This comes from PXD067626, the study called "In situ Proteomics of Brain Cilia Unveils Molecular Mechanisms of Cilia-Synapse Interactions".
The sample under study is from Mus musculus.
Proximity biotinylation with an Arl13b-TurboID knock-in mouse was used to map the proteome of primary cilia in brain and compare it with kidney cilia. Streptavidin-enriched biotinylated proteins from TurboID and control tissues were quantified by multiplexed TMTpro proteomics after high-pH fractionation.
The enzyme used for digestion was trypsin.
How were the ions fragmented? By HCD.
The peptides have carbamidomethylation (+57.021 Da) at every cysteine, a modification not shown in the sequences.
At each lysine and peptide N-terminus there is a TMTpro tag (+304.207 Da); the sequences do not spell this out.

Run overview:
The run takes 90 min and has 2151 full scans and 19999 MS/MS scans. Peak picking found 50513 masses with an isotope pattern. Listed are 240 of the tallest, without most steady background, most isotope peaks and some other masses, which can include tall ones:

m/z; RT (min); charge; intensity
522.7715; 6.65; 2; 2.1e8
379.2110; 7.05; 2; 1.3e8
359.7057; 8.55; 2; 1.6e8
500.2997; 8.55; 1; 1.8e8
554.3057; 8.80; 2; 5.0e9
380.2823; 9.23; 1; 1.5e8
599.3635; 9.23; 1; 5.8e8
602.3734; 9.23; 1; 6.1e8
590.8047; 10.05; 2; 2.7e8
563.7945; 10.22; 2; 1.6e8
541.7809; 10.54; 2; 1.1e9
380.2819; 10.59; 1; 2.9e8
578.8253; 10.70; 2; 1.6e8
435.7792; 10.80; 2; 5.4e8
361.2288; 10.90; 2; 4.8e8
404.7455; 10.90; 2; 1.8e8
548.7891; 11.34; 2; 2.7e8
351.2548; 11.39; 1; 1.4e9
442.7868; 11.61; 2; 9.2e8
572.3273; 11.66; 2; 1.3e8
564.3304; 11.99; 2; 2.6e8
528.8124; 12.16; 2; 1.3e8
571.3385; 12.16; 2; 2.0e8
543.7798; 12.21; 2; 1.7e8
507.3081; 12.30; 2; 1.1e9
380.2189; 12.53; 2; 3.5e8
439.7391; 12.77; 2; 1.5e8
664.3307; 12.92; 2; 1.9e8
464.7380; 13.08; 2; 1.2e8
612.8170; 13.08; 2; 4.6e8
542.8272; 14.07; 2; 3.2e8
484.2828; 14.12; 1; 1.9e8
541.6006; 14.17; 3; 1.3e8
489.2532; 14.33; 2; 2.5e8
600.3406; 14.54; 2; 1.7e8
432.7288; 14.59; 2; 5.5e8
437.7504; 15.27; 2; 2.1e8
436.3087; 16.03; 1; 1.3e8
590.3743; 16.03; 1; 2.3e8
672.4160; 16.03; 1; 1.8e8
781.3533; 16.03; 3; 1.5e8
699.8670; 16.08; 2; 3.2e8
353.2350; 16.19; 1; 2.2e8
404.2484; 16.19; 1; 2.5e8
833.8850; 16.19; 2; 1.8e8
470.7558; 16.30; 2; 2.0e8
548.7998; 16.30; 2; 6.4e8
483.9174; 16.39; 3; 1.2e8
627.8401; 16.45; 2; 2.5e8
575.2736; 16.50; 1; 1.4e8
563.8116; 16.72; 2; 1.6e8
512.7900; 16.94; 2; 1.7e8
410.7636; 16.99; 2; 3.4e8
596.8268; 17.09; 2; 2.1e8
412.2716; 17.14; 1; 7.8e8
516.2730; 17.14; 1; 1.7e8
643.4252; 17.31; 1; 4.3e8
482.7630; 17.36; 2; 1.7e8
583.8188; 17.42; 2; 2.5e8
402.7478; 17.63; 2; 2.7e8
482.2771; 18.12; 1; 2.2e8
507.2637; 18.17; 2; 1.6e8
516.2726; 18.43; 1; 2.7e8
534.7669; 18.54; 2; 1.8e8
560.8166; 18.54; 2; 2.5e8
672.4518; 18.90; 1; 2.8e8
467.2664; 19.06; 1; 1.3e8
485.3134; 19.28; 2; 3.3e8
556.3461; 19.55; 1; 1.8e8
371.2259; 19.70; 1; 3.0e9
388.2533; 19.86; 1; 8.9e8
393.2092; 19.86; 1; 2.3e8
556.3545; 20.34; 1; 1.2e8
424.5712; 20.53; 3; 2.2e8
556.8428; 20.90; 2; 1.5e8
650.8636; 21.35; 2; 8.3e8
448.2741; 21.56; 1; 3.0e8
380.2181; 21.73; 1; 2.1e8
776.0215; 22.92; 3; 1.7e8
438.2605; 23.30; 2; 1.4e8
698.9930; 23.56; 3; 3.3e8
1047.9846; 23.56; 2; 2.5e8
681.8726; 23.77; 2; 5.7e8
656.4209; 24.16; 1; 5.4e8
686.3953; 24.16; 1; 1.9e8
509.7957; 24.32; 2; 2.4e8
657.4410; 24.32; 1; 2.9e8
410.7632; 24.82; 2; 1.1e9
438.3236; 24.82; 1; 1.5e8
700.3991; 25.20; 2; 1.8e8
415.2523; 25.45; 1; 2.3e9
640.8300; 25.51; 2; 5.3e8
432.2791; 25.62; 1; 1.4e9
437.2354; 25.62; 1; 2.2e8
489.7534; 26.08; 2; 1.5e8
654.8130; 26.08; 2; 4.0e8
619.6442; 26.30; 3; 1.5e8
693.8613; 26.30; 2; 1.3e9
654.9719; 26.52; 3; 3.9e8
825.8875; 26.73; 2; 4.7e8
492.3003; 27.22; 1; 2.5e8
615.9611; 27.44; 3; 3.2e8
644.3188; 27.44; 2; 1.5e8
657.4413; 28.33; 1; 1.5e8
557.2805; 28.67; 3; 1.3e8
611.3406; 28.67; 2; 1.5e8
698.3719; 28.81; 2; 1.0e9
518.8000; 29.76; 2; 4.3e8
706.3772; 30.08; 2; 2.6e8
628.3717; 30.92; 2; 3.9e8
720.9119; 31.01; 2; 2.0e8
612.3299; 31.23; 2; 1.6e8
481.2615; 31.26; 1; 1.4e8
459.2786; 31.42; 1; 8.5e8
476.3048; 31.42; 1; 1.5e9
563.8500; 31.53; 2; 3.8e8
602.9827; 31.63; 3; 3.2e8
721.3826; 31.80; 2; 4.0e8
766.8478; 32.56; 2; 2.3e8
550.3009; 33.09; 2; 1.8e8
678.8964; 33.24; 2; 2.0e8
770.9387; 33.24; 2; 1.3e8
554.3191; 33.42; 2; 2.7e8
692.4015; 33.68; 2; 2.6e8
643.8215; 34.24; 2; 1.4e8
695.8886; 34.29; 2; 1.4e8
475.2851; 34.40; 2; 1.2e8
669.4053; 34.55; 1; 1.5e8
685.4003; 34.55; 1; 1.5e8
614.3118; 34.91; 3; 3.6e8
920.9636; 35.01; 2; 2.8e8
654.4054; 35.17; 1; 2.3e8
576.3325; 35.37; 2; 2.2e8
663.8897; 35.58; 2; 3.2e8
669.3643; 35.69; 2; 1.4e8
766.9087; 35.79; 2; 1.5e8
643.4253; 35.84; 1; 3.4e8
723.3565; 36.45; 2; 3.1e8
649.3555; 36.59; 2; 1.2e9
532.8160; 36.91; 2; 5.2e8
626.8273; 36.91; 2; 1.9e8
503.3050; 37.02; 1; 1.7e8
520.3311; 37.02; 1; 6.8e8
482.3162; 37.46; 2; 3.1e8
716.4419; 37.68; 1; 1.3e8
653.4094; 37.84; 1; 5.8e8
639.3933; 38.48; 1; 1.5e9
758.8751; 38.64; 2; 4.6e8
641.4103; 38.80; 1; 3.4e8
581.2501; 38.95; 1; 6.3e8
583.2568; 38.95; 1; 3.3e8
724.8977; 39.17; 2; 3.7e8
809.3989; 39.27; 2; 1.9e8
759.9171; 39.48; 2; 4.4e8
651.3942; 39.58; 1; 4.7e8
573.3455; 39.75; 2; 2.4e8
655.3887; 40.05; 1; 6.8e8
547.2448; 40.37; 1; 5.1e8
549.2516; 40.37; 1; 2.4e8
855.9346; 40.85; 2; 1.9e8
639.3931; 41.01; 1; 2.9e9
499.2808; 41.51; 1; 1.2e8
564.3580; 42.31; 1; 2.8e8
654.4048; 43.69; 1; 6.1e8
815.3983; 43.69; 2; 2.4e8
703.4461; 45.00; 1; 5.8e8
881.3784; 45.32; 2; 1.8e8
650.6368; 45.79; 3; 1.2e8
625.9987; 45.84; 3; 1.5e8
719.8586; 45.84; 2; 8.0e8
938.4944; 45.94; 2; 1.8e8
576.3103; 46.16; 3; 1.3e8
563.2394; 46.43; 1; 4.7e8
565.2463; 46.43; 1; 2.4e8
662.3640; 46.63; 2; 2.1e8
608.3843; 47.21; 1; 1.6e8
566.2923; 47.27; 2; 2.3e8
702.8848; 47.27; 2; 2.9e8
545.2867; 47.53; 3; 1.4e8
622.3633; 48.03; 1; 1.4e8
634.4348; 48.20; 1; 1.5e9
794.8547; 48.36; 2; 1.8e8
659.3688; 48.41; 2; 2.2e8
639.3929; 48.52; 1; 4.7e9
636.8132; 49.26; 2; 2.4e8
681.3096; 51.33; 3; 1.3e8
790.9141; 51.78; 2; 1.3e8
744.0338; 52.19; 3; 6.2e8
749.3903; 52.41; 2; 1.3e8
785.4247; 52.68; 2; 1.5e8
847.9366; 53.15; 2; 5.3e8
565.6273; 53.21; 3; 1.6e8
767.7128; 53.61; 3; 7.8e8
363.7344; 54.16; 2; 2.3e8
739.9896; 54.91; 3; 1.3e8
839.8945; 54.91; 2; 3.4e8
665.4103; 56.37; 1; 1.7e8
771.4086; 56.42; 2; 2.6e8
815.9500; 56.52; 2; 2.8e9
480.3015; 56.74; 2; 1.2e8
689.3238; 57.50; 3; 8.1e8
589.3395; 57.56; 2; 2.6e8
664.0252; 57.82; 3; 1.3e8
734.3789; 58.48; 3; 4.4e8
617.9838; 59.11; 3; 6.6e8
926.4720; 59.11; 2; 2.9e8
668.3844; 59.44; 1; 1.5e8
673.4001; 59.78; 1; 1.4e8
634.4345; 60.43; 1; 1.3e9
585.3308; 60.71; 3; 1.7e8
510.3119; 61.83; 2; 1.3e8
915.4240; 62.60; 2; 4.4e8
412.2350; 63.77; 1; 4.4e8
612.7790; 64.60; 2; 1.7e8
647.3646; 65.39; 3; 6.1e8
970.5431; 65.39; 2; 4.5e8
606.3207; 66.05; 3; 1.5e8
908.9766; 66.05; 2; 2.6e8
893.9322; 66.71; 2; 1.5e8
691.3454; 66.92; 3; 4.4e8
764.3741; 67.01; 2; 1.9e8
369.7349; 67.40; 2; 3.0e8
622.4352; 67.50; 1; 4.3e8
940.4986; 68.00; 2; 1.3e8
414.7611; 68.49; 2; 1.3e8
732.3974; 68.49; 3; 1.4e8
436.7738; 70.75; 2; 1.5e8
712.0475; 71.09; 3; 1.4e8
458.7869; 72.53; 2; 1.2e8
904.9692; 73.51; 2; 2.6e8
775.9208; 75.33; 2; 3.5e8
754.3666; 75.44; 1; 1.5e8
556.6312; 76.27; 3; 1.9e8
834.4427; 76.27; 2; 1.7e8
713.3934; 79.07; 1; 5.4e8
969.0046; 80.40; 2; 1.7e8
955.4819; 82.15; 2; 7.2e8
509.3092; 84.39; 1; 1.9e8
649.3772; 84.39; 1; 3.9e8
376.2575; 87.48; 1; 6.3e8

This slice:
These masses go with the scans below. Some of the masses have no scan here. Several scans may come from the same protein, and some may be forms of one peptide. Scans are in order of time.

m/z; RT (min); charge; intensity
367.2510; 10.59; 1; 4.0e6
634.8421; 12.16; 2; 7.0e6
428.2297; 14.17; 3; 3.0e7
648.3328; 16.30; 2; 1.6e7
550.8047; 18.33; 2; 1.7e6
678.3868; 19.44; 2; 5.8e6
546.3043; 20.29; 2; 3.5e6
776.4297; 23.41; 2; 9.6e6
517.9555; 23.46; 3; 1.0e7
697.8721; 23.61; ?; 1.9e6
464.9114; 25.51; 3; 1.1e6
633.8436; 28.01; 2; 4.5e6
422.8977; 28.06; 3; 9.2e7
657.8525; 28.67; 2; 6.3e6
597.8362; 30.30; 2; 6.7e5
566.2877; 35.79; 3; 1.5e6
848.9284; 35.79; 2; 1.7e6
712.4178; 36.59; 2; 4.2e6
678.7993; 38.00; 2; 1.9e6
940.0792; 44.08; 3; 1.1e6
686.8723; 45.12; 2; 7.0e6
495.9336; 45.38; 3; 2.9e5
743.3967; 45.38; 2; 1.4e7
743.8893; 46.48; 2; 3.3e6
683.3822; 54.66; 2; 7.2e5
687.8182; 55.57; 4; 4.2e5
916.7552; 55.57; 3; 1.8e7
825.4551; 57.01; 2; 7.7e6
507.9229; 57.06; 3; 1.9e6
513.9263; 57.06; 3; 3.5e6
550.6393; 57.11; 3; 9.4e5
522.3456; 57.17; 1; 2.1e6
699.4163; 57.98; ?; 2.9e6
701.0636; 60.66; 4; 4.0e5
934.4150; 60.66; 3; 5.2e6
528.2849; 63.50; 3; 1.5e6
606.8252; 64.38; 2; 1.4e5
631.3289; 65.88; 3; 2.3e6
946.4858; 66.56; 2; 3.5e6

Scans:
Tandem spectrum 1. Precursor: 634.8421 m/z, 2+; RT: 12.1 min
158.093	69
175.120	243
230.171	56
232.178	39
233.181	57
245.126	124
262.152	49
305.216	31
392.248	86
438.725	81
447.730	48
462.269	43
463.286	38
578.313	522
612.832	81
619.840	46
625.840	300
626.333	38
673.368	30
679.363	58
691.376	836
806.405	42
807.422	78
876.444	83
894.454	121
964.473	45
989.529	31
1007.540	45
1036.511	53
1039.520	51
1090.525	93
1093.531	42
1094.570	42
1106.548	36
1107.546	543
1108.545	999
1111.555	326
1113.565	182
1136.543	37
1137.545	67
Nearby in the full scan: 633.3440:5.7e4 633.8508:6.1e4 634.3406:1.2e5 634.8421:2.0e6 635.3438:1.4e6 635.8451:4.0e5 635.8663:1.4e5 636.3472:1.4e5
Candidate: SADTQSISR [very strong]
Peak identities: 158.093 is y1-NH3, 175.120 is y1, 245.126 is y2-NH3, 262.152 is y2, 305.216 is intact tag, 392.248 is b1, 462.269 is y4, 463.286 is b2, 578.313 is b3, 625.840 is prec-H2O 2+, 626.333 is prec-NH3 2+, 673.368 is y6-H2O, 679.363 is b4, 691.376 is y6, 806.405 is y7, 807.422 is b5, 876.444 is b6-H2O, 894.454 is b6, 989.529 is b7-H2O, 1007.540 is b7, 1094.570 is b8

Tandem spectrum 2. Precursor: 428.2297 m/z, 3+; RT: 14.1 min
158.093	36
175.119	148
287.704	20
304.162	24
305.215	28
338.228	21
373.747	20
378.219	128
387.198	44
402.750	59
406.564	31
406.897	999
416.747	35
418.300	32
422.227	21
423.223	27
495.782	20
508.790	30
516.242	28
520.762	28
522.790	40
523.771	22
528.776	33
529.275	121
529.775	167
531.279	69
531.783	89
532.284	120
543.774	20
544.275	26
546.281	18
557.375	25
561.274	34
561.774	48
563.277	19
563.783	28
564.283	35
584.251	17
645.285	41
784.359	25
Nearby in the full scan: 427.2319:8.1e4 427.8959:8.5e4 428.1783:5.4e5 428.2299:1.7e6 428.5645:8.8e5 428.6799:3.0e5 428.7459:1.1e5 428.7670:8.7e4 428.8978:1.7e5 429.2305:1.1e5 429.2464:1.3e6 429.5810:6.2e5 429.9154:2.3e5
Candidate: LREEM[Oxidation]ER [strong]
Peak identities: 158.093 is y1-NH3, 175.119 is y1, 287.704 is b2 2+, 304.162 is y2, 305.215 is intact tag, 387.198 is y3-CH4SO, 406.897 is prec-CH4SO 3+, 416.747 is b4 2+, 418.300 is b1, 422.227 is prec-H2O 3+, 516.242 is y4-CH4SO, 557.375 is b2-NH3, 645.285 is y5-CH4SO

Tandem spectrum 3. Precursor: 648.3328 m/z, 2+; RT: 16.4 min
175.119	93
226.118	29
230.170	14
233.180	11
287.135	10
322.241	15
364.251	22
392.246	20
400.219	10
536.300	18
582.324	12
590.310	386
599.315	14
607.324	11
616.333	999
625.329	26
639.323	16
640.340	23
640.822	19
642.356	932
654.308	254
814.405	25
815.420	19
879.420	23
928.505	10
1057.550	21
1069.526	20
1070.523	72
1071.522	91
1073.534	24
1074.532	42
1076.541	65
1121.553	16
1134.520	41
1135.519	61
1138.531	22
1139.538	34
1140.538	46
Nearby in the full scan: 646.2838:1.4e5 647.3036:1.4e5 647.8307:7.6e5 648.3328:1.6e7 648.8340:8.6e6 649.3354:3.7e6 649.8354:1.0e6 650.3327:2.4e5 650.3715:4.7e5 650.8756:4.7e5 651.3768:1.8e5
Candidate: SM[Oxidation]DPQLER [strong]
Peak identities: 175.119 is y1, 287.135 is y2-NH3, 364.251 is a1, 392.246 is b1, 400.219 is y3-NH3, 590.310 is b3-CH4SO, 616.333 is prec-CH4SO 2+, 625.329 is y5-NH3, 639.323 is prec-H2O 2+, 642.356 is y5, 654.308 is b3, 815.420 is b5-CH4SO, 879.420 is b5, 928.505 is b6-CH4SO, 1057.550 is b7-CH4SO, 1121.553 is b7

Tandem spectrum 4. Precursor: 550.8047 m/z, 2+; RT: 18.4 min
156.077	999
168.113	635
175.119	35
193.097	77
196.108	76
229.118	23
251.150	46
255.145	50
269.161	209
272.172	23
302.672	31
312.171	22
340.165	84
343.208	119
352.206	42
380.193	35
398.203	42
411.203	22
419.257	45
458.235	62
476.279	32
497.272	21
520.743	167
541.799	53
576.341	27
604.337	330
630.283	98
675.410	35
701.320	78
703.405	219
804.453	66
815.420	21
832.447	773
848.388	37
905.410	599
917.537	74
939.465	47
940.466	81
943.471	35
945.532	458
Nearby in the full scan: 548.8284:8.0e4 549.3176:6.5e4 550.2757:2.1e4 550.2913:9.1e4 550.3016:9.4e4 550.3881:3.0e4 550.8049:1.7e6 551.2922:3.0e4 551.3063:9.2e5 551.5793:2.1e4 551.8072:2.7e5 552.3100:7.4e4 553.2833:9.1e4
Candidate: NGQVELH [very strong]
Peak identities: 156.077 is y1, 229.118 is int VE, 251.150 is y2-H2O, 269.161 is y2, 380.193 is y3-H2O, 398.203 is y3, 419.257 is b1, 476.279 is b2, 497.272 is y4, 541.799 is prec-H2O 2+, 576.341 is a3, 604.337 is b3, 675.410 is a4, 703.405 is b4, 804.453 is a5, 815.420 is b5-NH3, 832.447 is b5, 917.537 is a6, 945.532 is b6

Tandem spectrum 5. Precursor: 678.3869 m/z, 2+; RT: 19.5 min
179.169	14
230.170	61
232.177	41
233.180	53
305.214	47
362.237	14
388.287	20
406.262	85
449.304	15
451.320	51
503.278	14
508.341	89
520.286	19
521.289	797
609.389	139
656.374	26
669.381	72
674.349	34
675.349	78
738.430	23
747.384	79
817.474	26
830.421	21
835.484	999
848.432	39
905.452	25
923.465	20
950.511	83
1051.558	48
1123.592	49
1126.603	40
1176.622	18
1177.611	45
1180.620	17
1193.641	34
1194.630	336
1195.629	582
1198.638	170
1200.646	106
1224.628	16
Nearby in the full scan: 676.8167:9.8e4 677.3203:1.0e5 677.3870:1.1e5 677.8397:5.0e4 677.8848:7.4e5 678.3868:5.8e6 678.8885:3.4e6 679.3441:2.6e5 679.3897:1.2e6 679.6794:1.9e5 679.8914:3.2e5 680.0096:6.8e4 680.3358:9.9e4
Candidate: TDPETGK [very strong]
Peak identities: 305.214 is intact tag, 406.262 is b1, 451.320 is y1, 503.278 is b2-H2O, 508.341 is y2, 521.289 is b2, 609.389 is y3, 669.381 is prec-H2O 2+, 738.430 is y4, 747.384 is b4, 817.474 is y5-H2O, 830.421 is b5-H2O, 835.484 is y5, 848.432 is b5, 905.452 is b6, 950.511 is y6

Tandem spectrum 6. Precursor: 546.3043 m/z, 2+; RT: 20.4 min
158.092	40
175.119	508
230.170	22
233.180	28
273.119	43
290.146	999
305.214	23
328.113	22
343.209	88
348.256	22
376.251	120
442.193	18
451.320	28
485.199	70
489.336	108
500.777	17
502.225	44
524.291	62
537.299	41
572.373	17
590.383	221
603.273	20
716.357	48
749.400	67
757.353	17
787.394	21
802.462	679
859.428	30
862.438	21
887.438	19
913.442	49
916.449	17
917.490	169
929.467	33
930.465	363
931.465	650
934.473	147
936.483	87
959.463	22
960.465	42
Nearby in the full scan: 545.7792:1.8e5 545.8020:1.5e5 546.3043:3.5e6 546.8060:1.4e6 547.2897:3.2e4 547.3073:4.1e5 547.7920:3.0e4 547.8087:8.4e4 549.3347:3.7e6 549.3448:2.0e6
Candidate: ALTPDDR [very strong]
Peak identities: 158.092 is y1-NH3, 175.119 is y1, 273.119 is y2-NH3, 290.146 is y2, 305.214 is intact tag, 328.113 is int PDD, 348.256 is a1, 376.251 is b1, 485.199 is y4-NH3, 489.336 is b2, 502.225 is y4, 537.299 is prec-H2O 2+, 572.373 is b3-H2O, 590.383 is b3, 603.273 is y5, 716.357 is y6, 802.462 is b5, 917.490 is b6

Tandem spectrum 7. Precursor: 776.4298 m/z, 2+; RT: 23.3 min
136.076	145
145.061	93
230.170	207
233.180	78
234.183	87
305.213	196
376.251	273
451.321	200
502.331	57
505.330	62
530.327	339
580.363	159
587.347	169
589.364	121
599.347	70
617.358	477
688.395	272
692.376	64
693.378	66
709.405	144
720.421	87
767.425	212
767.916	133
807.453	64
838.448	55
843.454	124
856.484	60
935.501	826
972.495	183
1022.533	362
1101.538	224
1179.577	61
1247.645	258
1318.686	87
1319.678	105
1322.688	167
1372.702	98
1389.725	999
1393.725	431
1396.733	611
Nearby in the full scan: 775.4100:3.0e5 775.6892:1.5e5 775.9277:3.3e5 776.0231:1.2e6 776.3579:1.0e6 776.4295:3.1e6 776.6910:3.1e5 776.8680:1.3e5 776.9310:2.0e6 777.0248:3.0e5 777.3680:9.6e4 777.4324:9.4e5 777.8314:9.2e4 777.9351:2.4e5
Candidate: PQSPEEEK [very strong]
Peak identities: 305.213 is intact tag, 451.321 is y1, 502.331 is a2, 530.327 is b2, 580.363 is y2, 589.364 is a3, 599.347 is b3-H2O, 617.358 is b3, 692.376 is y3-NH3, 709.405 is y3, 767.425 is prec-H2O 2+, 767.916 is prec-NH3 2+, 838.448 is y4, 843.454 is b5, 935.501 is y5, 972.495 is b6, 1022.533 is y6, 1101.538 is b7

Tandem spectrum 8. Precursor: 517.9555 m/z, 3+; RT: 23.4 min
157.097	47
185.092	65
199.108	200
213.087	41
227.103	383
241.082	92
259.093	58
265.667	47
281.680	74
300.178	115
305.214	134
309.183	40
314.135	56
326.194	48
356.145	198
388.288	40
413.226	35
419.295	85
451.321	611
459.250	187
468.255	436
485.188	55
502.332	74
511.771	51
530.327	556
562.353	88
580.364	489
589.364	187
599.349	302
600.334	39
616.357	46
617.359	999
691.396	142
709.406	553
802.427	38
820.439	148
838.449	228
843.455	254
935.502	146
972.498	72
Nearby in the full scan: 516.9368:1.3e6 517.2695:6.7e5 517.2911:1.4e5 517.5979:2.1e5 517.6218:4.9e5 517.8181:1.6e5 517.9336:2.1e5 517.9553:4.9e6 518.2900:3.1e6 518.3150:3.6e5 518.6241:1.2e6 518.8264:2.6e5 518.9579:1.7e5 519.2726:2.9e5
Same neutral mass as scan 7, in a different charge state and at about the same time. Recurring here: scan 7's b3, b5, b6, y1, y2, y3, y4 and y5.
Candidate: PQSPEEEK [very strong]
Peak identities: 157.097 is int SP-CO, 185.092 is int SP, 199.108 is int PE-CO, 227.103 is int PE, 241.082 is int EE-H2O, 259.093 is int EE, 281.680 is y2-H2O 2+, 305.214 is intact tag, 314.135 is int SPE, 356.145 is int PEE, 451.321 is y1, 459.250 is y5-H2O 2+, 468.255 is y5 2+, 485.188 is int PEEE, 502.332 is a2, 511.771 is y6 2+, 530.327 is b2, 562.353 is y2-H2O, 580.364 is y2, 589.364 is a3, 599.349 is b3-H2O, 600.334 is b3-NH3, 617.359 is b3, 691.396 is y3-H2O, 709.406 is y3, 820.439 is y4-H2O, 838.449 is y4, 843.455 is b5, 935.502 is y5, 972.498 is b6

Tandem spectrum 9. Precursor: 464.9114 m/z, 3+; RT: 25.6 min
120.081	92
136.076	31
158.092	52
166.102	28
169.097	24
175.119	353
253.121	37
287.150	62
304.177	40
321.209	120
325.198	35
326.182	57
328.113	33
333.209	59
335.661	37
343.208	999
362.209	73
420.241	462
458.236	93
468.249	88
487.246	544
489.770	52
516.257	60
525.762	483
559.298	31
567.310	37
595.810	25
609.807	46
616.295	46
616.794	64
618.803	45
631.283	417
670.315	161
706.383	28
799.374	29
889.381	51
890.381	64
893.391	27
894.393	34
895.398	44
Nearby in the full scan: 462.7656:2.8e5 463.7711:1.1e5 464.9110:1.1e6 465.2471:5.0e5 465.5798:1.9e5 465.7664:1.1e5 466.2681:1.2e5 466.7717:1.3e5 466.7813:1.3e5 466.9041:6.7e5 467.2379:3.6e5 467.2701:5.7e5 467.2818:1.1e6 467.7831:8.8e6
Candidate: N[Deamidated]FRPDDPAR [very strong]
Peak identities: 120.081 is immonium F, 158.092 is y1-NH3, 169.097 is int PA, 175.119 is y1, 304.177 is int FR, 325.198 is y3-H2O, 326.182 is y3-NH3, 328.113 is int PDD, 335.661 is y6 2+, 343.208 is y3, 362.209 is b3 2+, 420.241 is b1, 458.236 is y4, 468.249 is b5 2+, 487.246 is y8 2+, 516.257 is int FRPD, 525.762 is b6 2+, 567.310 is b2, 609.807 is b8 2+, 670.315 is y6, 706.383 is b3-NH3

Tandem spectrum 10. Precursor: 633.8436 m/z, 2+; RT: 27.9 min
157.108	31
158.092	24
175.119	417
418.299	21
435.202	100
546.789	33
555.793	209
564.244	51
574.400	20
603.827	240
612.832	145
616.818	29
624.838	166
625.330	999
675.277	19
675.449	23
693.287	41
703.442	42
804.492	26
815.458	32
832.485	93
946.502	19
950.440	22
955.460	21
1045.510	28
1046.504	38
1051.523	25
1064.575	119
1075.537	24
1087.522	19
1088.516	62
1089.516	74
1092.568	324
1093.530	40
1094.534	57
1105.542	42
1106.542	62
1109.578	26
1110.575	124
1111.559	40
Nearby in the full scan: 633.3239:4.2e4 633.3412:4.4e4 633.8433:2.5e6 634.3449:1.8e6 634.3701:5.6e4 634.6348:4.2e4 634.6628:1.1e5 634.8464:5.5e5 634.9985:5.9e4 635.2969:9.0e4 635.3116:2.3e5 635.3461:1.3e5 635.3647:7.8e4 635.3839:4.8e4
Candidate: LREEMER [very strong]
Peak identities: 157.108 is y1-H2O, 158.092 is y1-NH3, 175.119 is y1, 418.299 is b1, 435.202 is y3, 546.789 is b6 2+, 564.244 is y4, 574.400 is b2, 624.838 is prec-H2O 2+, 625.330 is prec-NH3 2+, 675.277 is y5-H2O, 675.449 is a3, 693.287 is y5, 703.442 is b3, 804.492 is a4, 815.458 is b4-NH3, 832.485 is b4, 946.502 is b5-NH3, 1064.575 is a6, 1075.537 is b6-NH3, 1092.568 is b6

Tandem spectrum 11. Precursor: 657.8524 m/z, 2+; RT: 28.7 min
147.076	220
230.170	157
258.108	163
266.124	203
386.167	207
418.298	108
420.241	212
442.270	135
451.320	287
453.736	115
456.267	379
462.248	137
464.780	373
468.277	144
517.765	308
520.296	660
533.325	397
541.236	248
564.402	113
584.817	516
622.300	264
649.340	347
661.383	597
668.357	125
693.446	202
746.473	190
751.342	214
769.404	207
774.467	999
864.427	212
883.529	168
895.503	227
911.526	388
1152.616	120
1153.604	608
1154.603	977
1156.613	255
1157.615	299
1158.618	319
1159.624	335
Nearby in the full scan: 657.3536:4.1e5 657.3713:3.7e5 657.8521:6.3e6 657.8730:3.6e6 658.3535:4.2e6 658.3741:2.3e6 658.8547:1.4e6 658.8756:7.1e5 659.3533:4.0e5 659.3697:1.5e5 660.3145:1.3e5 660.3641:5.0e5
Candidate: IDQLHQEQ [very strong]
Peak identities: 147.076 is y1, 258.108 is y2-H2O, 266.124 is int HQ, 386.167 is y3-H2O, 418.298 is b1, 456.267 is b5 2+, 520.296 is b6 2+, 533.325 is b2, 541.236 is y4, 584.817 is b7 2+, 649.340 is prec-NH3 2+, 661.383 is b3, 746.473 is a4, 774.467 is b4, 883.529 is a5, 911.526 is b5

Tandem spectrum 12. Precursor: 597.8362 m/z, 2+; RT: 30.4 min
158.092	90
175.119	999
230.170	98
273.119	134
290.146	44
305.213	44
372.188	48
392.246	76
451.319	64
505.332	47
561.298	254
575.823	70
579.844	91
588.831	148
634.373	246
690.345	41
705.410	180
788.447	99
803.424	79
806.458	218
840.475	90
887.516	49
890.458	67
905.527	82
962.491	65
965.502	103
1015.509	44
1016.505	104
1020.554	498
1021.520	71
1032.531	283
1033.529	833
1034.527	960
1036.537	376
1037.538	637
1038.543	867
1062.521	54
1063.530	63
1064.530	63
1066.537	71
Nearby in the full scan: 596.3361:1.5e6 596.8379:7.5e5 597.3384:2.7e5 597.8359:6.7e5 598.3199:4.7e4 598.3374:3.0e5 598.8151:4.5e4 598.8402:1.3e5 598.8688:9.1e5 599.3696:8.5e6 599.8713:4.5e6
Candidate: SLEATVDR [very strong]
Peak identities: 158.092 is y1-NH3, 175.119 is y1, 273.119 is y2-NH3, 290.146 is y2, 305.213 is intact tag, 372.188 is y3-NH3, 392.246 is b1, 505.332 is b2, 561.298 is y5, 588.831 is prec-H2O 2+, 634.373 is b3, 690.345 is y6, 705.410 is b4, 788.447 is b5-H2O, 803.424 is y7, 806.458 is b5, 887.516 is b6-H2O, 905.527 is b6, 1020.554 is b7

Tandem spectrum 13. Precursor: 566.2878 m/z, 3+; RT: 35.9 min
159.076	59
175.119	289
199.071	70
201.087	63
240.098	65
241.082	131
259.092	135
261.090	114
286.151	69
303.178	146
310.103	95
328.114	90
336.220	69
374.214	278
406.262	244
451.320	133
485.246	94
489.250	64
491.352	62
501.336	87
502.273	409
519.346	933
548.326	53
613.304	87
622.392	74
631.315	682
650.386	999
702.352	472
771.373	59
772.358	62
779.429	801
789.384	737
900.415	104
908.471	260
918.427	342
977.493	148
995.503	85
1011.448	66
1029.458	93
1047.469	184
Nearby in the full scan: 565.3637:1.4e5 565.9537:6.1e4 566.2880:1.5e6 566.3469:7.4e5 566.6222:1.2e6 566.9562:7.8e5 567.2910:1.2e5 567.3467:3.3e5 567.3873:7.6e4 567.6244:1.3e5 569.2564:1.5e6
Candidate: TLMEESAEQAQR [very strong]
Peak identities: 159.076 is int SA, 175.119 is y1, 201.087 is int AE, 241.082 is int EE-H2O, 259.092 is int EE, 261.090 is int ME, 286.151 is y2-NH3, 303.178 is y2, 374.214 is y3, 406.262 is b1, 485.246 is y4-NH3, 491.352 is a2, 501.336 is b2-H2O, 502.273 is y4, 519.346 is b2, 613.304 is y5-H2O, 622.392 is a3, 631.315 is y5, 650.386 is b3, 702.352 is y6, 771.373 is y7-H2O, 772.358 is y7-NH3, 779.429 is b4, 789.384 is y7, 900.415 is y8-H2O, 908.471 is b5, 918.427 is y8, 977.493 is b6-H2O, 995.503 is b6, 1029.458 is y9-H2O, 1047.469 is y9

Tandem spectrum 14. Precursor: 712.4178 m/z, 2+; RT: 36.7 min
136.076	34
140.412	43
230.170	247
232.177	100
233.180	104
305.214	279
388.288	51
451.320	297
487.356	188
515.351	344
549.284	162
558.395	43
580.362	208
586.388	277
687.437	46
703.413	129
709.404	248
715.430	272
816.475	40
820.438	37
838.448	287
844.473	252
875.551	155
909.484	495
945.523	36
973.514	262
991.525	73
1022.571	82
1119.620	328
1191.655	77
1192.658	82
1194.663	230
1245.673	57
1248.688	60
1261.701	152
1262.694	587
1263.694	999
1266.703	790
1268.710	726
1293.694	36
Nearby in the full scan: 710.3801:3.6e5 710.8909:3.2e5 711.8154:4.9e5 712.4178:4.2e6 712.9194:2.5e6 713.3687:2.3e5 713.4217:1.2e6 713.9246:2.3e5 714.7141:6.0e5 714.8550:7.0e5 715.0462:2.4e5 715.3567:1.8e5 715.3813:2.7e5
Candidate: PIAEEEK [weak]; alternatively PLAEEEK [weak]
Peak identities for the leading candidate: 305.214 is intact tag, 451.320 is y1, 487.356 is a2, 515.351 is b2, 558.395 is a3, 580.362 is y2, 586.388 is b3, 687.437 is a4, 703.413 is prec-H2O 2+, 709.404 is y3, 715.430 is b4, 816.475 is a5, 820.438 is y4-H2O, 838.448 is y4, 844.473 is b5, 909.484 is y5, 945.523 is a6, 973.514 is b6, 1022.571 is y6

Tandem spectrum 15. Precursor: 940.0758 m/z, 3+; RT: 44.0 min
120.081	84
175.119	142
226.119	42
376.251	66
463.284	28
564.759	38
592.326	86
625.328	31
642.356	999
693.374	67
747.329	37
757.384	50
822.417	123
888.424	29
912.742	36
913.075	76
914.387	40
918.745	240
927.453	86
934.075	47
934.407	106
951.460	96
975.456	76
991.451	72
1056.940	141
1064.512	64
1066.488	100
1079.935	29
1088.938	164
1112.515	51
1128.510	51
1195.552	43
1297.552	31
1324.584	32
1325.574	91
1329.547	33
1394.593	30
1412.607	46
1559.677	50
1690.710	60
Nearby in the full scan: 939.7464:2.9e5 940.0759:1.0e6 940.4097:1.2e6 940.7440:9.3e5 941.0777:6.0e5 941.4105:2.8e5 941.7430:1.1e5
Candidate: ASETEEN[Deamidated]GSDSFMHSM[Oxidation]DPQLER [moderate]; alternatively ASETEEN[Deamidated]GSDSFM[Oxidation]HSMDPQLER [very weak]; alternatively ASETEEN[Deamidated]GSDSFMH[Oxidation]SMDPQLER [very weak]
Peak identities for the leading candidate: 120.081 is immonium F, 175.119 is y1, 226.119 is int PQ, 376.251 is b1, 463.284 is b2, 564.759 is y9 2+, 592.326 is b3, 625.328 is y5-NH3, 642.356 is y5, 693.374 is b4, 747.329 is y12 2+, 757.384 is y6, 822.417 is b5, 914.387 is b14 2+, 918.745 is prec-CH4SO 3+, 927.453 is y8-CH4SO, 934.075 is prec-H2O 3+, 934.407 is prec-NH3 3+, 951.460 is b6, 991.451 is y8, 1064.512 is y9-CH4SO, 1066.488 is b7, 1079.935 is b17-H2O 2+, 1088.938 is b17 2+, 1128.510 is y9, 1195.552 is y10-CH4SO, 1325.574 is b10, 1394.593 is b11-H2O, 1412.607 is b11, 1559.677 is b12, 1690.710 is b13

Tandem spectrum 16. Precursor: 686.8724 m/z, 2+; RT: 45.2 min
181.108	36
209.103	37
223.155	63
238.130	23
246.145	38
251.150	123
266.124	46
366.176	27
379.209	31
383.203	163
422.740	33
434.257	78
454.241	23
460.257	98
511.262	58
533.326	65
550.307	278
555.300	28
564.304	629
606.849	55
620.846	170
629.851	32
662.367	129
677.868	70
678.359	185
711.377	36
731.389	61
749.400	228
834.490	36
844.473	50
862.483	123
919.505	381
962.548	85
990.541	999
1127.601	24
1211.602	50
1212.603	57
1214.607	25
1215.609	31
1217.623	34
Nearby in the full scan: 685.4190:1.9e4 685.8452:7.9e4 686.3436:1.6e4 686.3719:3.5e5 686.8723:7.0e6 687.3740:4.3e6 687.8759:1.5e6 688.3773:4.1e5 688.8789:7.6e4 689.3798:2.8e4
Candidate: EVESIGAHLN [very strong]
Peak identities: 181.108 is int AH-CO, 209.103 is int AH, 223.155 is int HL-CO, 246.145 is y2, 251.150 is int HL, 266.124 is int GAH, 366.176 is y3-NH3, 379.209 is int IGAH, 383.203 is y3, 434.257 is b1, 454.241 is y4, 511.262 is y5, 533.326 is b2, 555.300 is b8-H2O 2+, 564.304 is b8 2+, 620.846 is b9 2+, 662.367 is b3, 677.868 is prec-H2O 2+, 678.359 is prec-NH3 2+, 711.377 is y7, 731.389 is b4-H2O, 749.400 is b4, 834.490 is a5, 844.473 is b5-H2O, 862.483 is b5, 919.505 is b6, 962.548 is a7, 990.541 is b7, 1127.601 is b8

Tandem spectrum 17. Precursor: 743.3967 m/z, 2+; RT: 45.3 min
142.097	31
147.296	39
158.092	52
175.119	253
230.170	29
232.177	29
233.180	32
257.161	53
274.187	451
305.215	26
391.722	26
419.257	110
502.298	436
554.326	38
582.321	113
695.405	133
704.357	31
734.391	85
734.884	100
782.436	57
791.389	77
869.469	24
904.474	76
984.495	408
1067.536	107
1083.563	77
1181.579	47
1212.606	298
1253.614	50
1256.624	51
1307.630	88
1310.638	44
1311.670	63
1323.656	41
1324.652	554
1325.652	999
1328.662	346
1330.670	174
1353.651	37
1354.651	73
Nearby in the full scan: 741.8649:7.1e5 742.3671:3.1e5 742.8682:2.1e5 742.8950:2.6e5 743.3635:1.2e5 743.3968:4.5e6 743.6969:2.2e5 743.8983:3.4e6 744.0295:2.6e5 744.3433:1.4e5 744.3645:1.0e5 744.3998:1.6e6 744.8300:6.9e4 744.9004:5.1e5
Candidate: NYLSSDVEVR [very strong]
Peak identities: 158.092 is y1-NH3, 175.119 is y1, 257.161 is y2-NH3, 274.187 is y2, 305.215 is intact tag, 419.257 is b1, 502.298 is y4, 554.326 is a2, 582.321 is b2, 695.405 is b3, 704.357 is y6, 734.391 is prec-H2O 2+, 734.884 is prec-NH3 2+, 782.436 is b4, 791.389 is y7, 869.469 is b5, 904.474 is y8, 984.495 is b6, 1067.536 is y9, 1083.563 is b7, 1212.606 is b8, 1311.670 is b9

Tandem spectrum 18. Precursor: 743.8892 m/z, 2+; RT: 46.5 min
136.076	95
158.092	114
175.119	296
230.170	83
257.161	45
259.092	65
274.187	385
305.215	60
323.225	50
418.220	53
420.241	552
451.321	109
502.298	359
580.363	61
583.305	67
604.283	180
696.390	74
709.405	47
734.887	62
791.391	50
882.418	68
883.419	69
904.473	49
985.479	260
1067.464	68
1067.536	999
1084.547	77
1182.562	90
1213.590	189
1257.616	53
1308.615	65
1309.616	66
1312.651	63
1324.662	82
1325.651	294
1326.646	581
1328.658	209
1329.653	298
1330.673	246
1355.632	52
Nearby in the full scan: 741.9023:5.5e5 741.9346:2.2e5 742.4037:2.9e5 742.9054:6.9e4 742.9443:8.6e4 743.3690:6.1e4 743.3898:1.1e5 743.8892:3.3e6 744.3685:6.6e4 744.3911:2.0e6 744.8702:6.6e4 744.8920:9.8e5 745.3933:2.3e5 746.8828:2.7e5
Compared with scan 17, the neutral mass is about 0.98 Da heavier. Shared peaks include scan 17's y1, y2, y4, y7, y8 and y9. Shifted by that mass: that scan's b1 to 420.241, b2 to 583.305, b3 to 696.390, b6 to 985.479, b7 to 1084.547.
Candidate: N[Deamidated]YLSSDVEVR [very strong]
Peak identities: 136.076 is immonium Y, 158.092 is y1-NH3, 175.119 is y1, 257.161 is y2-NH3, 274.187 is y2, 305.215 is intact tag, 420.241 is b1, 502.298 is y4, 583.305 is b2, 696.390 is b3, 734.887 is prec-H2O 2+, 791.391 is y7, 904.473 is y8, 985.479 is b6, 1067.536 is y9, 1084.547 is b7, 1213.590 is b8, 1312.651 is b9

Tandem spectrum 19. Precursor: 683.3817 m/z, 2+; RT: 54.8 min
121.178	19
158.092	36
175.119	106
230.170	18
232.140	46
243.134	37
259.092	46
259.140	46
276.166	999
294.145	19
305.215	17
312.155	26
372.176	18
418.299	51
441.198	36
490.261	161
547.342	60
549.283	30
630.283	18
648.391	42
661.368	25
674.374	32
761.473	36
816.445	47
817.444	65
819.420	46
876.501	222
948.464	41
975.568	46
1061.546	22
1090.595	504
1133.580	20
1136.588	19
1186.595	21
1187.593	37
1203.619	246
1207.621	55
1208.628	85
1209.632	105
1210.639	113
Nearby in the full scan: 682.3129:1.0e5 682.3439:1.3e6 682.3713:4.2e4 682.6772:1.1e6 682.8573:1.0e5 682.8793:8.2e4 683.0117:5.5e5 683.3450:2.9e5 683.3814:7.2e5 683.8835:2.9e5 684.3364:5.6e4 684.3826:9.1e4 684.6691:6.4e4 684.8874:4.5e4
Candidate: LETLDVDTR [very strong]
Peak identities: 158.092 is y1-NH3, 175.119 is y1, 259.140 is y2-NH3, 276.166 is y2, 294.145 is y5-H2O 2+, 305.215 is intact tag, 418.299 is b1, 490.261 is y4, 547.342 is b2, 648.391 is b3, 674.374 is prec-H2O 2+, 761.473 is b4, 819.420 is y7, 876.501 is b5, 948.464 is y8, 975.568 is b6, 1090.595 is b7

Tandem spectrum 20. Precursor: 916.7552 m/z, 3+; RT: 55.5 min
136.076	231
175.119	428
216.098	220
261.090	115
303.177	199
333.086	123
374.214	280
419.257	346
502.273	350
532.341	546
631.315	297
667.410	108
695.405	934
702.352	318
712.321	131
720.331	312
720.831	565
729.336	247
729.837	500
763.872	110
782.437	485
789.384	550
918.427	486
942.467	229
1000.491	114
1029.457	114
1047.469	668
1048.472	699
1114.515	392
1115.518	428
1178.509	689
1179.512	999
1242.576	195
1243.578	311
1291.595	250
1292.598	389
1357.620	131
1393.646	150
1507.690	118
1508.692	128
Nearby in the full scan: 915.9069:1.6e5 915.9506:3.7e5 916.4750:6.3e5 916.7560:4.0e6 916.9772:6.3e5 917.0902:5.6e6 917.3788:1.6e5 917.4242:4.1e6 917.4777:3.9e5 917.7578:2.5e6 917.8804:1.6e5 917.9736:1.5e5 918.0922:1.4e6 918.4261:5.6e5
Compared with scan 13, this peptide measures about 1051.40 Da heavier. The peaks in common include that scan's y2, y3, y4, y5, y6, y7, y8 and y9.
Candidate: NLYSCGDQNTLMEESAEQAQR [very strong]
Peak identities: 136.076 is immonium Y, 175.119 is y1, 216.098 is int NT, 261.090 is int ME, 303.177 is y2, 333.086 is int CGD, 374.214 is y3, 419.257 is b1, 502.273 is y4, 532.341 is b2, 631.315 is y5, 667.410 is a3, 695.405 is b3, 702.352 is y6, 782.437 is b4, 789.384 is y7, 918.427 is y8, 942.467 is b5, 1029.457 is y9-H2O, 1047.469 is y9, 1048.472 is y9 M+1, 1114.515 is b7, 1115.518 is b7 M+1, 1178.509 is y10, 1179.512 is y10 M+1, 1242.576 is b8, 1291.595 is y11, 1292.598 is y11 M+1

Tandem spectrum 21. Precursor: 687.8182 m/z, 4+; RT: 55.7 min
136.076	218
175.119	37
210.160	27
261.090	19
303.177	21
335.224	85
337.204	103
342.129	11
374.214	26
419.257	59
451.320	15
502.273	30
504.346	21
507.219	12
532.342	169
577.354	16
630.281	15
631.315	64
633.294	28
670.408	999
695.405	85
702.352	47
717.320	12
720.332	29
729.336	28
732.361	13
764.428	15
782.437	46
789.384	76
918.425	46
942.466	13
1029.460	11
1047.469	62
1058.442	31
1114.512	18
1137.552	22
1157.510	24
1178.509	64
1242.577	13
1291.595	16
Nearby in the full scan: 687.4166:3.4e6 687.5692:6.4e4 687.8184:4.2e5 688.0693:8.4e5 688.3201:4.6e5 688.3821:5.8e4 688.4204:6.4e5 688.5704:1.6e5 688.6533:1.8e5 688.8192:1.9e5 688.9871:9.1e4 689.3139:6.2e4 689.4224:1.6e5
Same neutral mass as scan 20, at another charge and at about the same time. Shared peaks include scan 20's y4, y5, y6, y7, y8, y9, y10 and y11.
Candidate: NLYSCGDQNTLMEESAEQAQR [very strong]
Peak identities: 136.076 is immonium Y, 175.119 is y1, 261.090 is int ME, 303.177 is y2, 374.214 is y3, 419.257 is b1, 502.273 is y4, 504.346 is a2, 532.342 is b2, 631.315 is y5, 695.405 is b3, 702.352 is y6, 764.428 is b4-H2O, 782.437 is b4, 789.384 is y7, 918.425 is y8, 942.466 is b5, 1029.460 is y9-H2O, 1047.469 is y9, 1114.512 is b7, 1178.509 is y10, 1242.577 is b8, 1291.595 is y11

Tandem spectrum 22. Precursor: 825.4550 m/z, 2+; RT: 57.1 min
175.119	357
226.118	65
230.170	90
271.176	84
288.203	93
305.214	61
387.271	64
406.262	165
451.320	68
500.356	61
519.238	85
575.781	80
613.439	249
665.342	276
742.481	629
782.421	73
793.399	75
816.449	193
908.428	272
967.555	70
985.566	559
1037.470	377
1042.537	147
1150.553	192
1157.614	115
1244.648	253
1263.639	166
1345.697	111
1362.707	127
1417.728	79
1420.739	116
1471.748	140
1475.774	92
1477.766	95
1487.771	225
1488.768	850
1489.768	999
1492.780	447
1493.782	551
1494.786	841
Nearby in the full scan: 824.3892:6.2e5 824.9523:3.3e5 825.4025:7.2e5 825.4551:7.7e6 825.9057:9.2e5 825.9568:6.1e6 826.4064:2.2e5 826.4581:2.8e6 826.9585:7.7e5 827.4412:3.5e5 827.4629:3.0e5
Candidate: TSGN[Deamidated]QDEILVIR [very strong]
Peak identities: 175.119 is y1, 271.176 is y2-NH3, 288.203 is y2, 305.214 is intact tag, 387.271 is y3, 406.262 is b1, 500.356 is y4, 613.439 is y5, 665.342 is b4, 742.481 is y6, 793.399 is b5, 816.449 is prec-H2O 2+, 908.428 is b6, 967.555 is y8-H2O, 985.566 is y8, 1037.470 is b7, 1150.553 is b8, 1157.614 is y10, 1244.648 is y11, 1263.639 is b9, 1362.707 is b10

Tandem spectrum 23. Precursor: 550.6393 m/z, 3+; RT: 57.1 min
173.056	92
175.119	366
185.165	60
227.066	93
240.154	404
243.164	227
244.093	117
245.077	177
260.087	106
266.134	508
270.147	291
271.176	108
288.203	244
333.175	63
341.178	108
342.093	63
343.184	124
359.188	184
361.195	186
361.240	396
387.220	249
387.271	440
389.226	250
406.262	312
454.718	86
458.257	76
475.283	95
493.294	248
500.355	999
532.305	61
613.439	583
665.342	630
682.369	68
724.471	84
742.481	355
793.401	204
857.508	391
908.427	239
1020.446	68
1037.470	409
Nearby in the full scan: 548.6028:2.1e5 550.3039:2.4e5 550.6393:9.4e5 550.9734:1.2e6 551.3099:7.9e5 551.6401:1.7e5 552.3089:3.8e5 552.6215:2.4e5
Same neutral mass as scan 22, at another charge and at about the same time. Recurring here: that scan's b6, b7, y1, y2, y3, y4, y5 and y6.
Candidate: TSGN[Deamidated]QDEILVIR [very strong]
Peak identities: 173.056 is int GN[Deamidated], 175.119 is y1, 227.066 is int DE-H2O, 244.093 is int N[Deamidated]Q, 245.077 is int DE, 260.087 is int SGN[Deamidated], 271.176 is y2-NH3, 288.203 is y2, 387.271 is y3, 406.262 is b1, 475.283 is b2-H2O, 493.294 is b2, 500.355 is y4, 532.305 is b3-H2O, 613.439 is y5, 665.342 is b4, 724.471 is y6-H2O, 742.481 is y6, 793.401 is b5, 857.508 is y7, 908.427 is b6, 1020.446 is b7-NH3, 1037.470 is b7

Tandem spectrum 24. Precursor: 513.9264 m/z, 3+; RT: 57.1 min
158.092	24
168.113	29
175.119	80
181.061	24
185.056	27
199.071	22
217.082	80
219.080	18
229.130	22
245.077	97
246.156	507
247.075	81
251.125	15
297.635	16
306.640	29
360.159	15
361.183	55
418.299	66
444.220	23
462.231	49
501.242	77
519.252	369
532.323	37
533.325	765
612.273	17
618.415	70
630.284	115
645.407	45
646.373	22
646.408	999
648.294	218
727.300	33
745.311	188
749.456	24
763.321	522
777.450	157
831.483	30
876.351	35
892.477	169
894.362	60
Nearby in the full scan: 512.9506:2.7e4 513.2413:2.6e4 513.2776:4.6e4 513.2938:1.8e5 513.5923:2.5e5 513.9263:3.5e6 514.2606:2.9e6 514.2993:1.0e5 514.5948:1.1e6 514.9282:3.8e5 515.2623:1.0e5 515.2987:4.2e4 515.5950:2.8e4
Candidate: LDLMDEGTDAR [very strong]
Peak identities: 158.092 is y1-NH3, 175.119 is y1, 199.071 is int TD-H2O, 217.082 is int TD, 219.080 is int MD-CO, 229.130 is y2-NH3, 245.077 is int DE, 246.156 is y2, 247.075 is int MD, 251.125 is y5-H2O 2+, 360.159 is int DLM, 361.183 is y3, 418.299 is b1, 444.220 is y4-H2O, 462.231 is y4, 501.242 is y5-H2O, 519.252 is y5, 533.325 is b2, 618.415 is a3, 630.284 is y6-H2O, 646.408 is b3, 648.294 is y6, 745.311 is y7-H2O, 749.456 is a4, 763.321 is y7, 777.450 is b4, 876.351 is y8-H2O, 892.477 is b5, 894.362 is y8

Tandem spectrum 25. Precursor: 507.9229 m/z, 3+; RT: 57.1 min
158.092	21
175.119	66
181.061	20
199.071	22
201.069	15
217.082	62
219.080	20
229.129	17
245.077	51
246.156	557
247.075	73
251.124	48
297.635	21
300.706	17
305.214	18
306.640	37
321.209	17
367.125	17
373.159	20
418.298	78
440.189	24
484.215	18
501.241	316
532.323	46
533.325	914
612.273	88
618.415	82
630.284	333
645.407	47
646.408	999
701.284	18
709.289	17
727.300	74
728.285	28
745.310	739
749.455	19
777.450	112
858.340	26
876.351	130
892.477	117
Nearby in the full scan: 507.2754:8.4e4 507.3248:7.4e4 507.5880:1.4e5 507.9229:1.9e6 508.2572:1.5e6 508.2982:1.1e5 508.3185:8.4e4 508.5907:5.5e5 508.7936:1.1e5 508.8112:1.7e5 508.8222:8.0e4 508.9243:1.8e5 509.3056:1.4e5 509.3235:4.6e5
Relative to scan 24, the neutral mass is about 18.01 Da lighter. Recurring here: scan 24's b1, b2, b3, b4, b5, y1 and y2. Moved by the same mass: that scan's y5 to 501.241, y6 to 630.284, y7 to 745.310, y8 to 876.351.
Candidate: LDLMDEGT[Dehydrated]DAR [moderate]; alternatively LDLMDEGTD[Dehydrated]AR [very weak]
Peak identities for the leading candidate: 158.092 is y1-NH3, 175.119 is y1, 181.061 is int T[Dehydrated]D-H2O, 199.071 is int T[Dehydrated]D, 217.082 is int DE-CO, 219.080 is int MD-CO, 229.129 is y2-NH3, 245.077 is int DE, 246.156 is y2, 247.075 is int MD, 251.124 is y5 2+, 305.214 is intact tag, 306.640 is y6-H2O 2+, 373.159 is y7 2+, 418.298 is b1, 484.215 is y5-NH3, 501.241 is y5, 533.325 is b2, 612.273 is y6-H2O, 618.415 is a3, 630.284 is y6, 646.408 is b3, 727.300 is y7-H2O, 728.285 is y7-NH3, 745.310 is y7, 749.455 is a4, 777.450 is b4, 858.340 is y8-H2O, 876.351 is y8, 892.477 is b5

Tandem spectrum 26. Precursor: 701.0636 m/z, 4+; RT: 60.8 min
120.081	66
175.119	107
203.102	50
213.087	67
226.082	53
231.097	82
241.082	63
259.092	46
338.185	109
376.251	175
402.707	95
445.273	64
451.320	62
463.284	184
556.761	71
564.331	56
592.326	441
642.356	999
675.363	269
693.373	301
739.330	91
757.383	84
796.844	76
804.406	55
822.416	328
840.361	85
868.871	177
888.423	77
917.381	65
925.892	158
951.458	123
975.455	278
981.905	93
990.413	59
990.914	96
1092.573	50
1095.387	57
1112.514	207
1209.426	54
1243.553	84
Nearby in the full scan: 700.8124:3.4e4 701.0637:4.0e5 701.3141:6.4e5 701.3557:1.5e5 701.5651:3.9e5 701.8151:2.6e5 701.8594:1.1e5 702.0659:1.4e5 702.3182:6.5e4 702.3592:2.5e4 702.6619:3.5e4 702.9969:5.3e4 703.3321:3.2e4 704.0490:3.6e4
Candidate: ASETEENGSDSFMHSMDPQLER [very strong]
Peak identities: 120.081 is immonium F, 175.119 is y1, 203.102 is int ET-CO, 213.087 is int DP, 231.097 is int ET, 241.082 is int EE-H2O, 259.092 is int EE, 376.251 is b1, 445.273 is b2-H2O, 463.284 is b2, 556.761 is y9 2+, 564.331 is a3, 592.326 is b3, 642.356 is y5, 675.363 is b4-H2O, 693.373 is b4, 739.330 is y12 2+, 757.383 is y6, 796.844 is y13 2+, 804.406 is b5-H2O, 822.416 is b5, 840.361 is y14 2+, 868.871 is y15 2+, 888.423 is y7, 917.381 is y16-NH3 2+, 925.892 is y16 2+, 951.458 is b6, 975.455 is y8, 981.905 is y17-NH3 2+, 990.413 is y17 2+, 990.914 is y17 2+ M+1, 1112.514 is y9, 1243.553 is y10

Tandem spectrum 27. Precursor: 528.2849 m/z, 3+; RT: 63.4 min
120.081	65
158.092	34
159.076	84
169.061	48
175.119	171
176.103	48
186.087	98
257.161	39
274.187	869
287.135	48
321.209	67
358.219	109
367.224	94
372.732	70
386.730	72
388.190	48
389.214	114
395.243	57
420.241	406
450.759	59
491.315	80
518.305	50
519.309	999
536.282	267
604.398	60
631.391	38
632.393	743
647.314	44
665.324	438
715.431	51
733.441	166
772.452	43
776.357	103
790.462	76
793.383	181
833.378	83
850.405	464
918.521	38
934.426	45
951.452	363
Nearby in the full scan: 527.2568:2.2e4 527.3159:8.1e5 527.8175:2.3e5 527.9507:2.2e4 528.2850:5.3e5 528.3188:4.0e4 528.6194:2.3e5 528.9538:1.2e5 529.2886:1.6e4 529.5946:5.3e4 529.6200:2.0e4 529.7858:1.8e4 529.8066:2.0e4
Candidate: DVLTGQEFDVR [very strong]
Peak identities: 120.081 is immonium F, 158.092 is y1-NH3, 159.076 is int TG, 175.119 is y1, 186.087 is int GQ, 257.161 is y2-NH3, 274.187 is y2, 287.135 is int TGQ, 388.190 is y6-H2O 2+, 389.214 is y3, 420.241 is b1, 491.315 is a2, 519.309 is b2, 536.282 is y4, 604.398 is a3, 632.393 is b3, 647.314 is y5-H2O, 665.324 is y5, 715.431 is b4-H2O, 733.441 is b4, 772.452 is b5-H2O, 776.357 is y6-NH3, 790.462 is b5, 793.383 is y6, 833.378 is y7-NH3, 850.405 is y7, 918.521 is b6, 934.426 is y8-NH3, 951.452 is y8

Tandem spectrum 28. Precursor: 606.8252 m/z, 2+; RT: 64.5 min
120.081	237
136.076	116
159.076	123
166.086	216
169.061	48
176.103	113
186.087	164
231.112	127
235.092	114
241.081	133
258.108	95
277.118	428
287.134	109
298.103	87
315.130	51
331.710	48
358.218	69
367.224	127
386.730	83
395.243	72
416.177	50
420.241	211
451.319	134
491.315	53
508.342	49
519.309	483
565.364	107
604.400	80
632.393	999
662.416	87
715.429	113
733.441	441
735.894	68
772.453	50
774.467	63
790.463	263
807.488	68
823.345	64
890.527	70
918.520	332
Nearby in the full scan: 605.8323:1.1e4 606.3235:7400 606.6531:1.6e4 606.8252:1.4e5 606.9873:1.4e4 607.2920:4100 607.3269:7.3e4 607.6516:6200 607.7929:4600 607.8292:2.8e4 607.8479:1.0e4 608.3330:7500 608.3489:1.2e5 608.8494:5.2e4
Relative to scan 27, this peptide measures about 370.20 Da lighter. Recurring here: scan 27's b1, b2, b3, b4, b5 and b6. Moved by the same mass: that scan's y4 to 166.086 (y1 here).
Candidate: DVLTGQEF [very strong]
Peak identities: 120.081 is immonium F, 159.076 is int TG, 166.086 is y1, 186.087 is int GQ, 258.108 is int QE, 277.118 is y2-H2O, 287.134 is int TGQ, 315.130 is int GQE, 416.177 is int TGQE, 420.241 is b1, 491.315 is a2, 519.309 is b2, 604.400 is a3, 632.393 is b3, 715.429 is b4-H2O, 733.441 is b4, 772.453 is b5-H2O, 790.463 is b5, 890.527 is a6, 918.520 is b6

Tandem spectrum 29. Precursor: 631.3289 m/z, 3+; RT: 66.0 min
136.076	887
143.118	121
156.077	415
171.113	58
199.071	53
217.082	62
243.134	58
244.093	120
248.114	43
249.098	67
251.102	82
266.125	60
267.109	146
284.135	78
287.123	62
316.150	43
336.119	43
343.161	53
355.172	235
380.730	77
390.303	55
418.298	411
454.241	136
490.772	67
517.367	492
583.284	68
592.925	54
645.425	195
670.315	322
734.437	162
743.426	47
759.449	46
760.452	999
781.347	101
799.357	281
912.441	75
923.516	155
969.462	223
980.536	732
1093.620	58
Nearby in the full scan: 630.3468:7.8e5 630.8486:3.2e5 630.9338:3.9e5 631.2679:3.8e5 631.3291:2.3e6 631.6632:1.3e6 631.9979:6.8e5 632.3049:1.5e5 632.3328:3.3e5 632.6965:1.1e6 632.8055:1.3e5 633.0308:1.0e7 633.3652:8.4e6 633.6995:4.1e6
Candidate: LVQDYGLESEVAQH [very strong]
Peak identities: 136.076 is immonium Y, 143.118 is int GL-CO, 156.077 is y1, 171.113 is int GL, 199.071 is int ES-H2O, 217.082 is int ES, 243.134 is int LE, 244.093 is int QD, 266.125 is y2-H2O, 267.109 is y2-NH3, 284.135 is y2, 316.150 is int SEV, 336.119 is int DYG, 343.161 is int VQD, 355.172 is y3, 390.303 is a1, 418.298 is b1, 454.241 is y4, 517.367 is b2, 583.284 is y5, 645.425 is b3, 670.315 is y6, 743.426 is b4-NH3, 760.452 is b4, 781.347 is y7-H2O, 799.357 is y7, 912.441 is y8, 923.516 is b5, 969.462 is y9, 980.536 is b6, 1093.620 is b7

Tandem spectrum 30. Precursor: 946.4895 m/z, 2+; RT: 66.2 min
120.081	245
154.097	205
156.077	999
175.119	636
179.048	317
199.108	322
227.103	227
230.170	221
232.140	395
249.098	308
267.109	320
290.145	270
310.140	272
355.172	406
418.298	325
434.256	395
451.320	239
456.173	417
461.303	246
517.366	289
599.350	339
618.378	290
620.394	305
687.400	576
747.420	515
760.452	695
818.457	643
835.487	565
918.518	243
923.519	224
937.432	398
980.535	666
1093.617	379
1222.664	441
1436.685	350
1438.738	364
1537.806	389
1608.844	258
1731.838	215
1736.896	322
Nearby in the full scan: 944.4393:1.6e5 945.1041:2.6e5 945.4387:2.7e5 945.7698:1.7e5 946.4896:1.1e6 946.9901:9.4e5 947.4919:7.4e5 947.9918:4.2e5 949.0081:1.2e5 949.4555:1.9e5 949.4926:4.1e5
Same neutral mass as scan 29, at another charge and at about the same time. Shared peaks include that scan's b1, b2, b4, b5, b6, b7, y1 and y3.
Candidate: LVQDYGLESEVAQH [very strong]
Peak identities: 156.077 is y1, 267.109 is y2-NH3, 355.172 is y3, 418.298 is b1, 517.366 is b2, 760.452 is b4, 923.519 is b5, 980.535 is b6, 1093.617 is b7, 1222.664 is b8, 1438.738 is b10, 1537.806 is b11, 1608.844 is b12, 1736.896 is b13

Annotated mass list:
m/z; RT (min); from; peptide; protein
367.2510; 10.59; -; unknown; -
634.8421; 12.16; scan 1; SADTQSISR; Gpd2
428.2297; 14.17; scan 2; LREEM[Oxidation]ER; Dnm1 (or a close relative)
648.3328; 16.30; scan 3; SM[Oxidation]DPQLER; Dnm1 (or a close relative)
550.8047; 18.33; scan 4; NGQVELH; Gpd2
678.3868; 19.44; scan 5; TDPETGK; Gpd2
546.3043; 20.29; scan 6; ALTPDDR; Mars1
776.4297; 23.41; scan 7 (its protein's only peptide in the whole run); PQSPEEEK; Slc39a7 (rests on one peptide)
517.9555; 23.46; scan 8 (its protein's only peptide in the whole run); PQSPEEEK; Slc39a7 (rests on one peptide)
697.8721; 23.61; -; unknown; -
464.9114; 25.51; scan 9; N[Deamidated]FRPDDPAR; Dnm1
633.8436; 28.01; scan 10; LREEMER; Dnm1 (or a close relative)
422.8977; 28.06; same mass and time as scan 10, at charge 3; LREEMER; Dnm1 (or a close relative)
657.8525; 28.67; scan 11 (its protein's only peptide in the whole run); IDQLHQEQ; Snx2 (rests on one peptide)
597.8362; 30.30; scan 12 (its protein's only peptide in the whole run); SLEATVDR; Mrps31 (rests on one peptide)
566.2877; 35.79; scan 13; TLMEESAEQAQR; Dnm1 (or a close relative)
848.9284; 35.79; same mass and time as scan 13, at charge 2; TLMEESAEQAQR; Dnm1 (or a close relative)
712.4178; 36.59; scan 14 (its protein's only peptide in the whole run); PIAEEEK (I or L uncertain); Slc25a27 (or a close relative) (rests on one peptide)
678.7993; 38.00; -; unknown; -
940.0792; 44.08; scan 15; ASETEEN[Deamidated]GSDSFMHSM[Oxidation]DPQLER (site uncertain); Dnm1
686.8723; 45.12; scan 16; EVESIGAHLN; Uqcrc1
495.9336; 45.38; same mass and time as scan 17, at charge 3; NYLSSDVEVR; Gpd2
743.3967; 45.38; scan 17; NYLSSDVEVR; Gpd2
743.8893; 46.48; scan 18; N[Deamidated]YLSSDVEVR; Gpd2
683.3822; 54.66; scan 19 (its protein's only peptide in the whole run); LETLDVDTR; Ccnt2 (rests on one peptide)
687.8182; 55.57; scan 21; NLYSCGDQNTLMEESAEQAQR; Dnm1
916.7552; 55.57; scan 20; NLYSCGDQNTLMEESAEQAQR; Dnm1
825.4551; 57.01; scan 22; TSGN[Deamidated]QDEILVIR; Dnm1
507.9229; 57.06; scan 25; LDLMDEGT[Dehydrated]DAR (site uncertain); Dnm1 (or a close relative)
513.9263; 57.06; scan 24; LDLMDEGTDAR; Dnm1 (or a close relative)
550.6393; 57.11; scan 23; TSGN[Deamidated]QDEILVIR; Dnm1
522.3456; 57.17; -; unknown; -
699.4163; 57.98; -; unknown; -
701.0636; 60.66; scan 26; ASETEENGSDSFMHSMDPQLER; Dnm1
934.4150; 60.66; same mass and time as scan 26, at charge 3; ASETEENGSDSFMHSMDPQLER; Dnm1
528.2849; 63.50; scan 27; DVLTGQEFDVR; Gpd2
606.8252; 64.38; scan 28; DVLTGQEF; Gpd2
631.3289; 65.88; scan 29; LVQDYGLESEVAQH; Gpd2
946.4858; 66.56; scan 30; LVQDYGLESEVAQH; Gpd2

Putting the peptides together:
- Scans 1, 4, 5, 17, 18, 27, 28, 29 and 30: 7 peptides of Glycerol-3-phosphate dehydrogenase, mitochondrial (Gpd2, Q64521). These scans cover residues 256-262, 272-282, 381-390, 410-418, 483-496 and 676-682 of its 727 residues.
- Scans 2, 3, 9, 10, 13, 15, 20, 21, 22, 23, 24, 25 and 26: 8 peptides of Dynamin-1 (Dnm1, P39053). These scans cover residues 207-217, 316-324, 452-458, 511-522, 636-657 and 704-724 of its 867 residues. 4 of the peptides could also come from a close relative.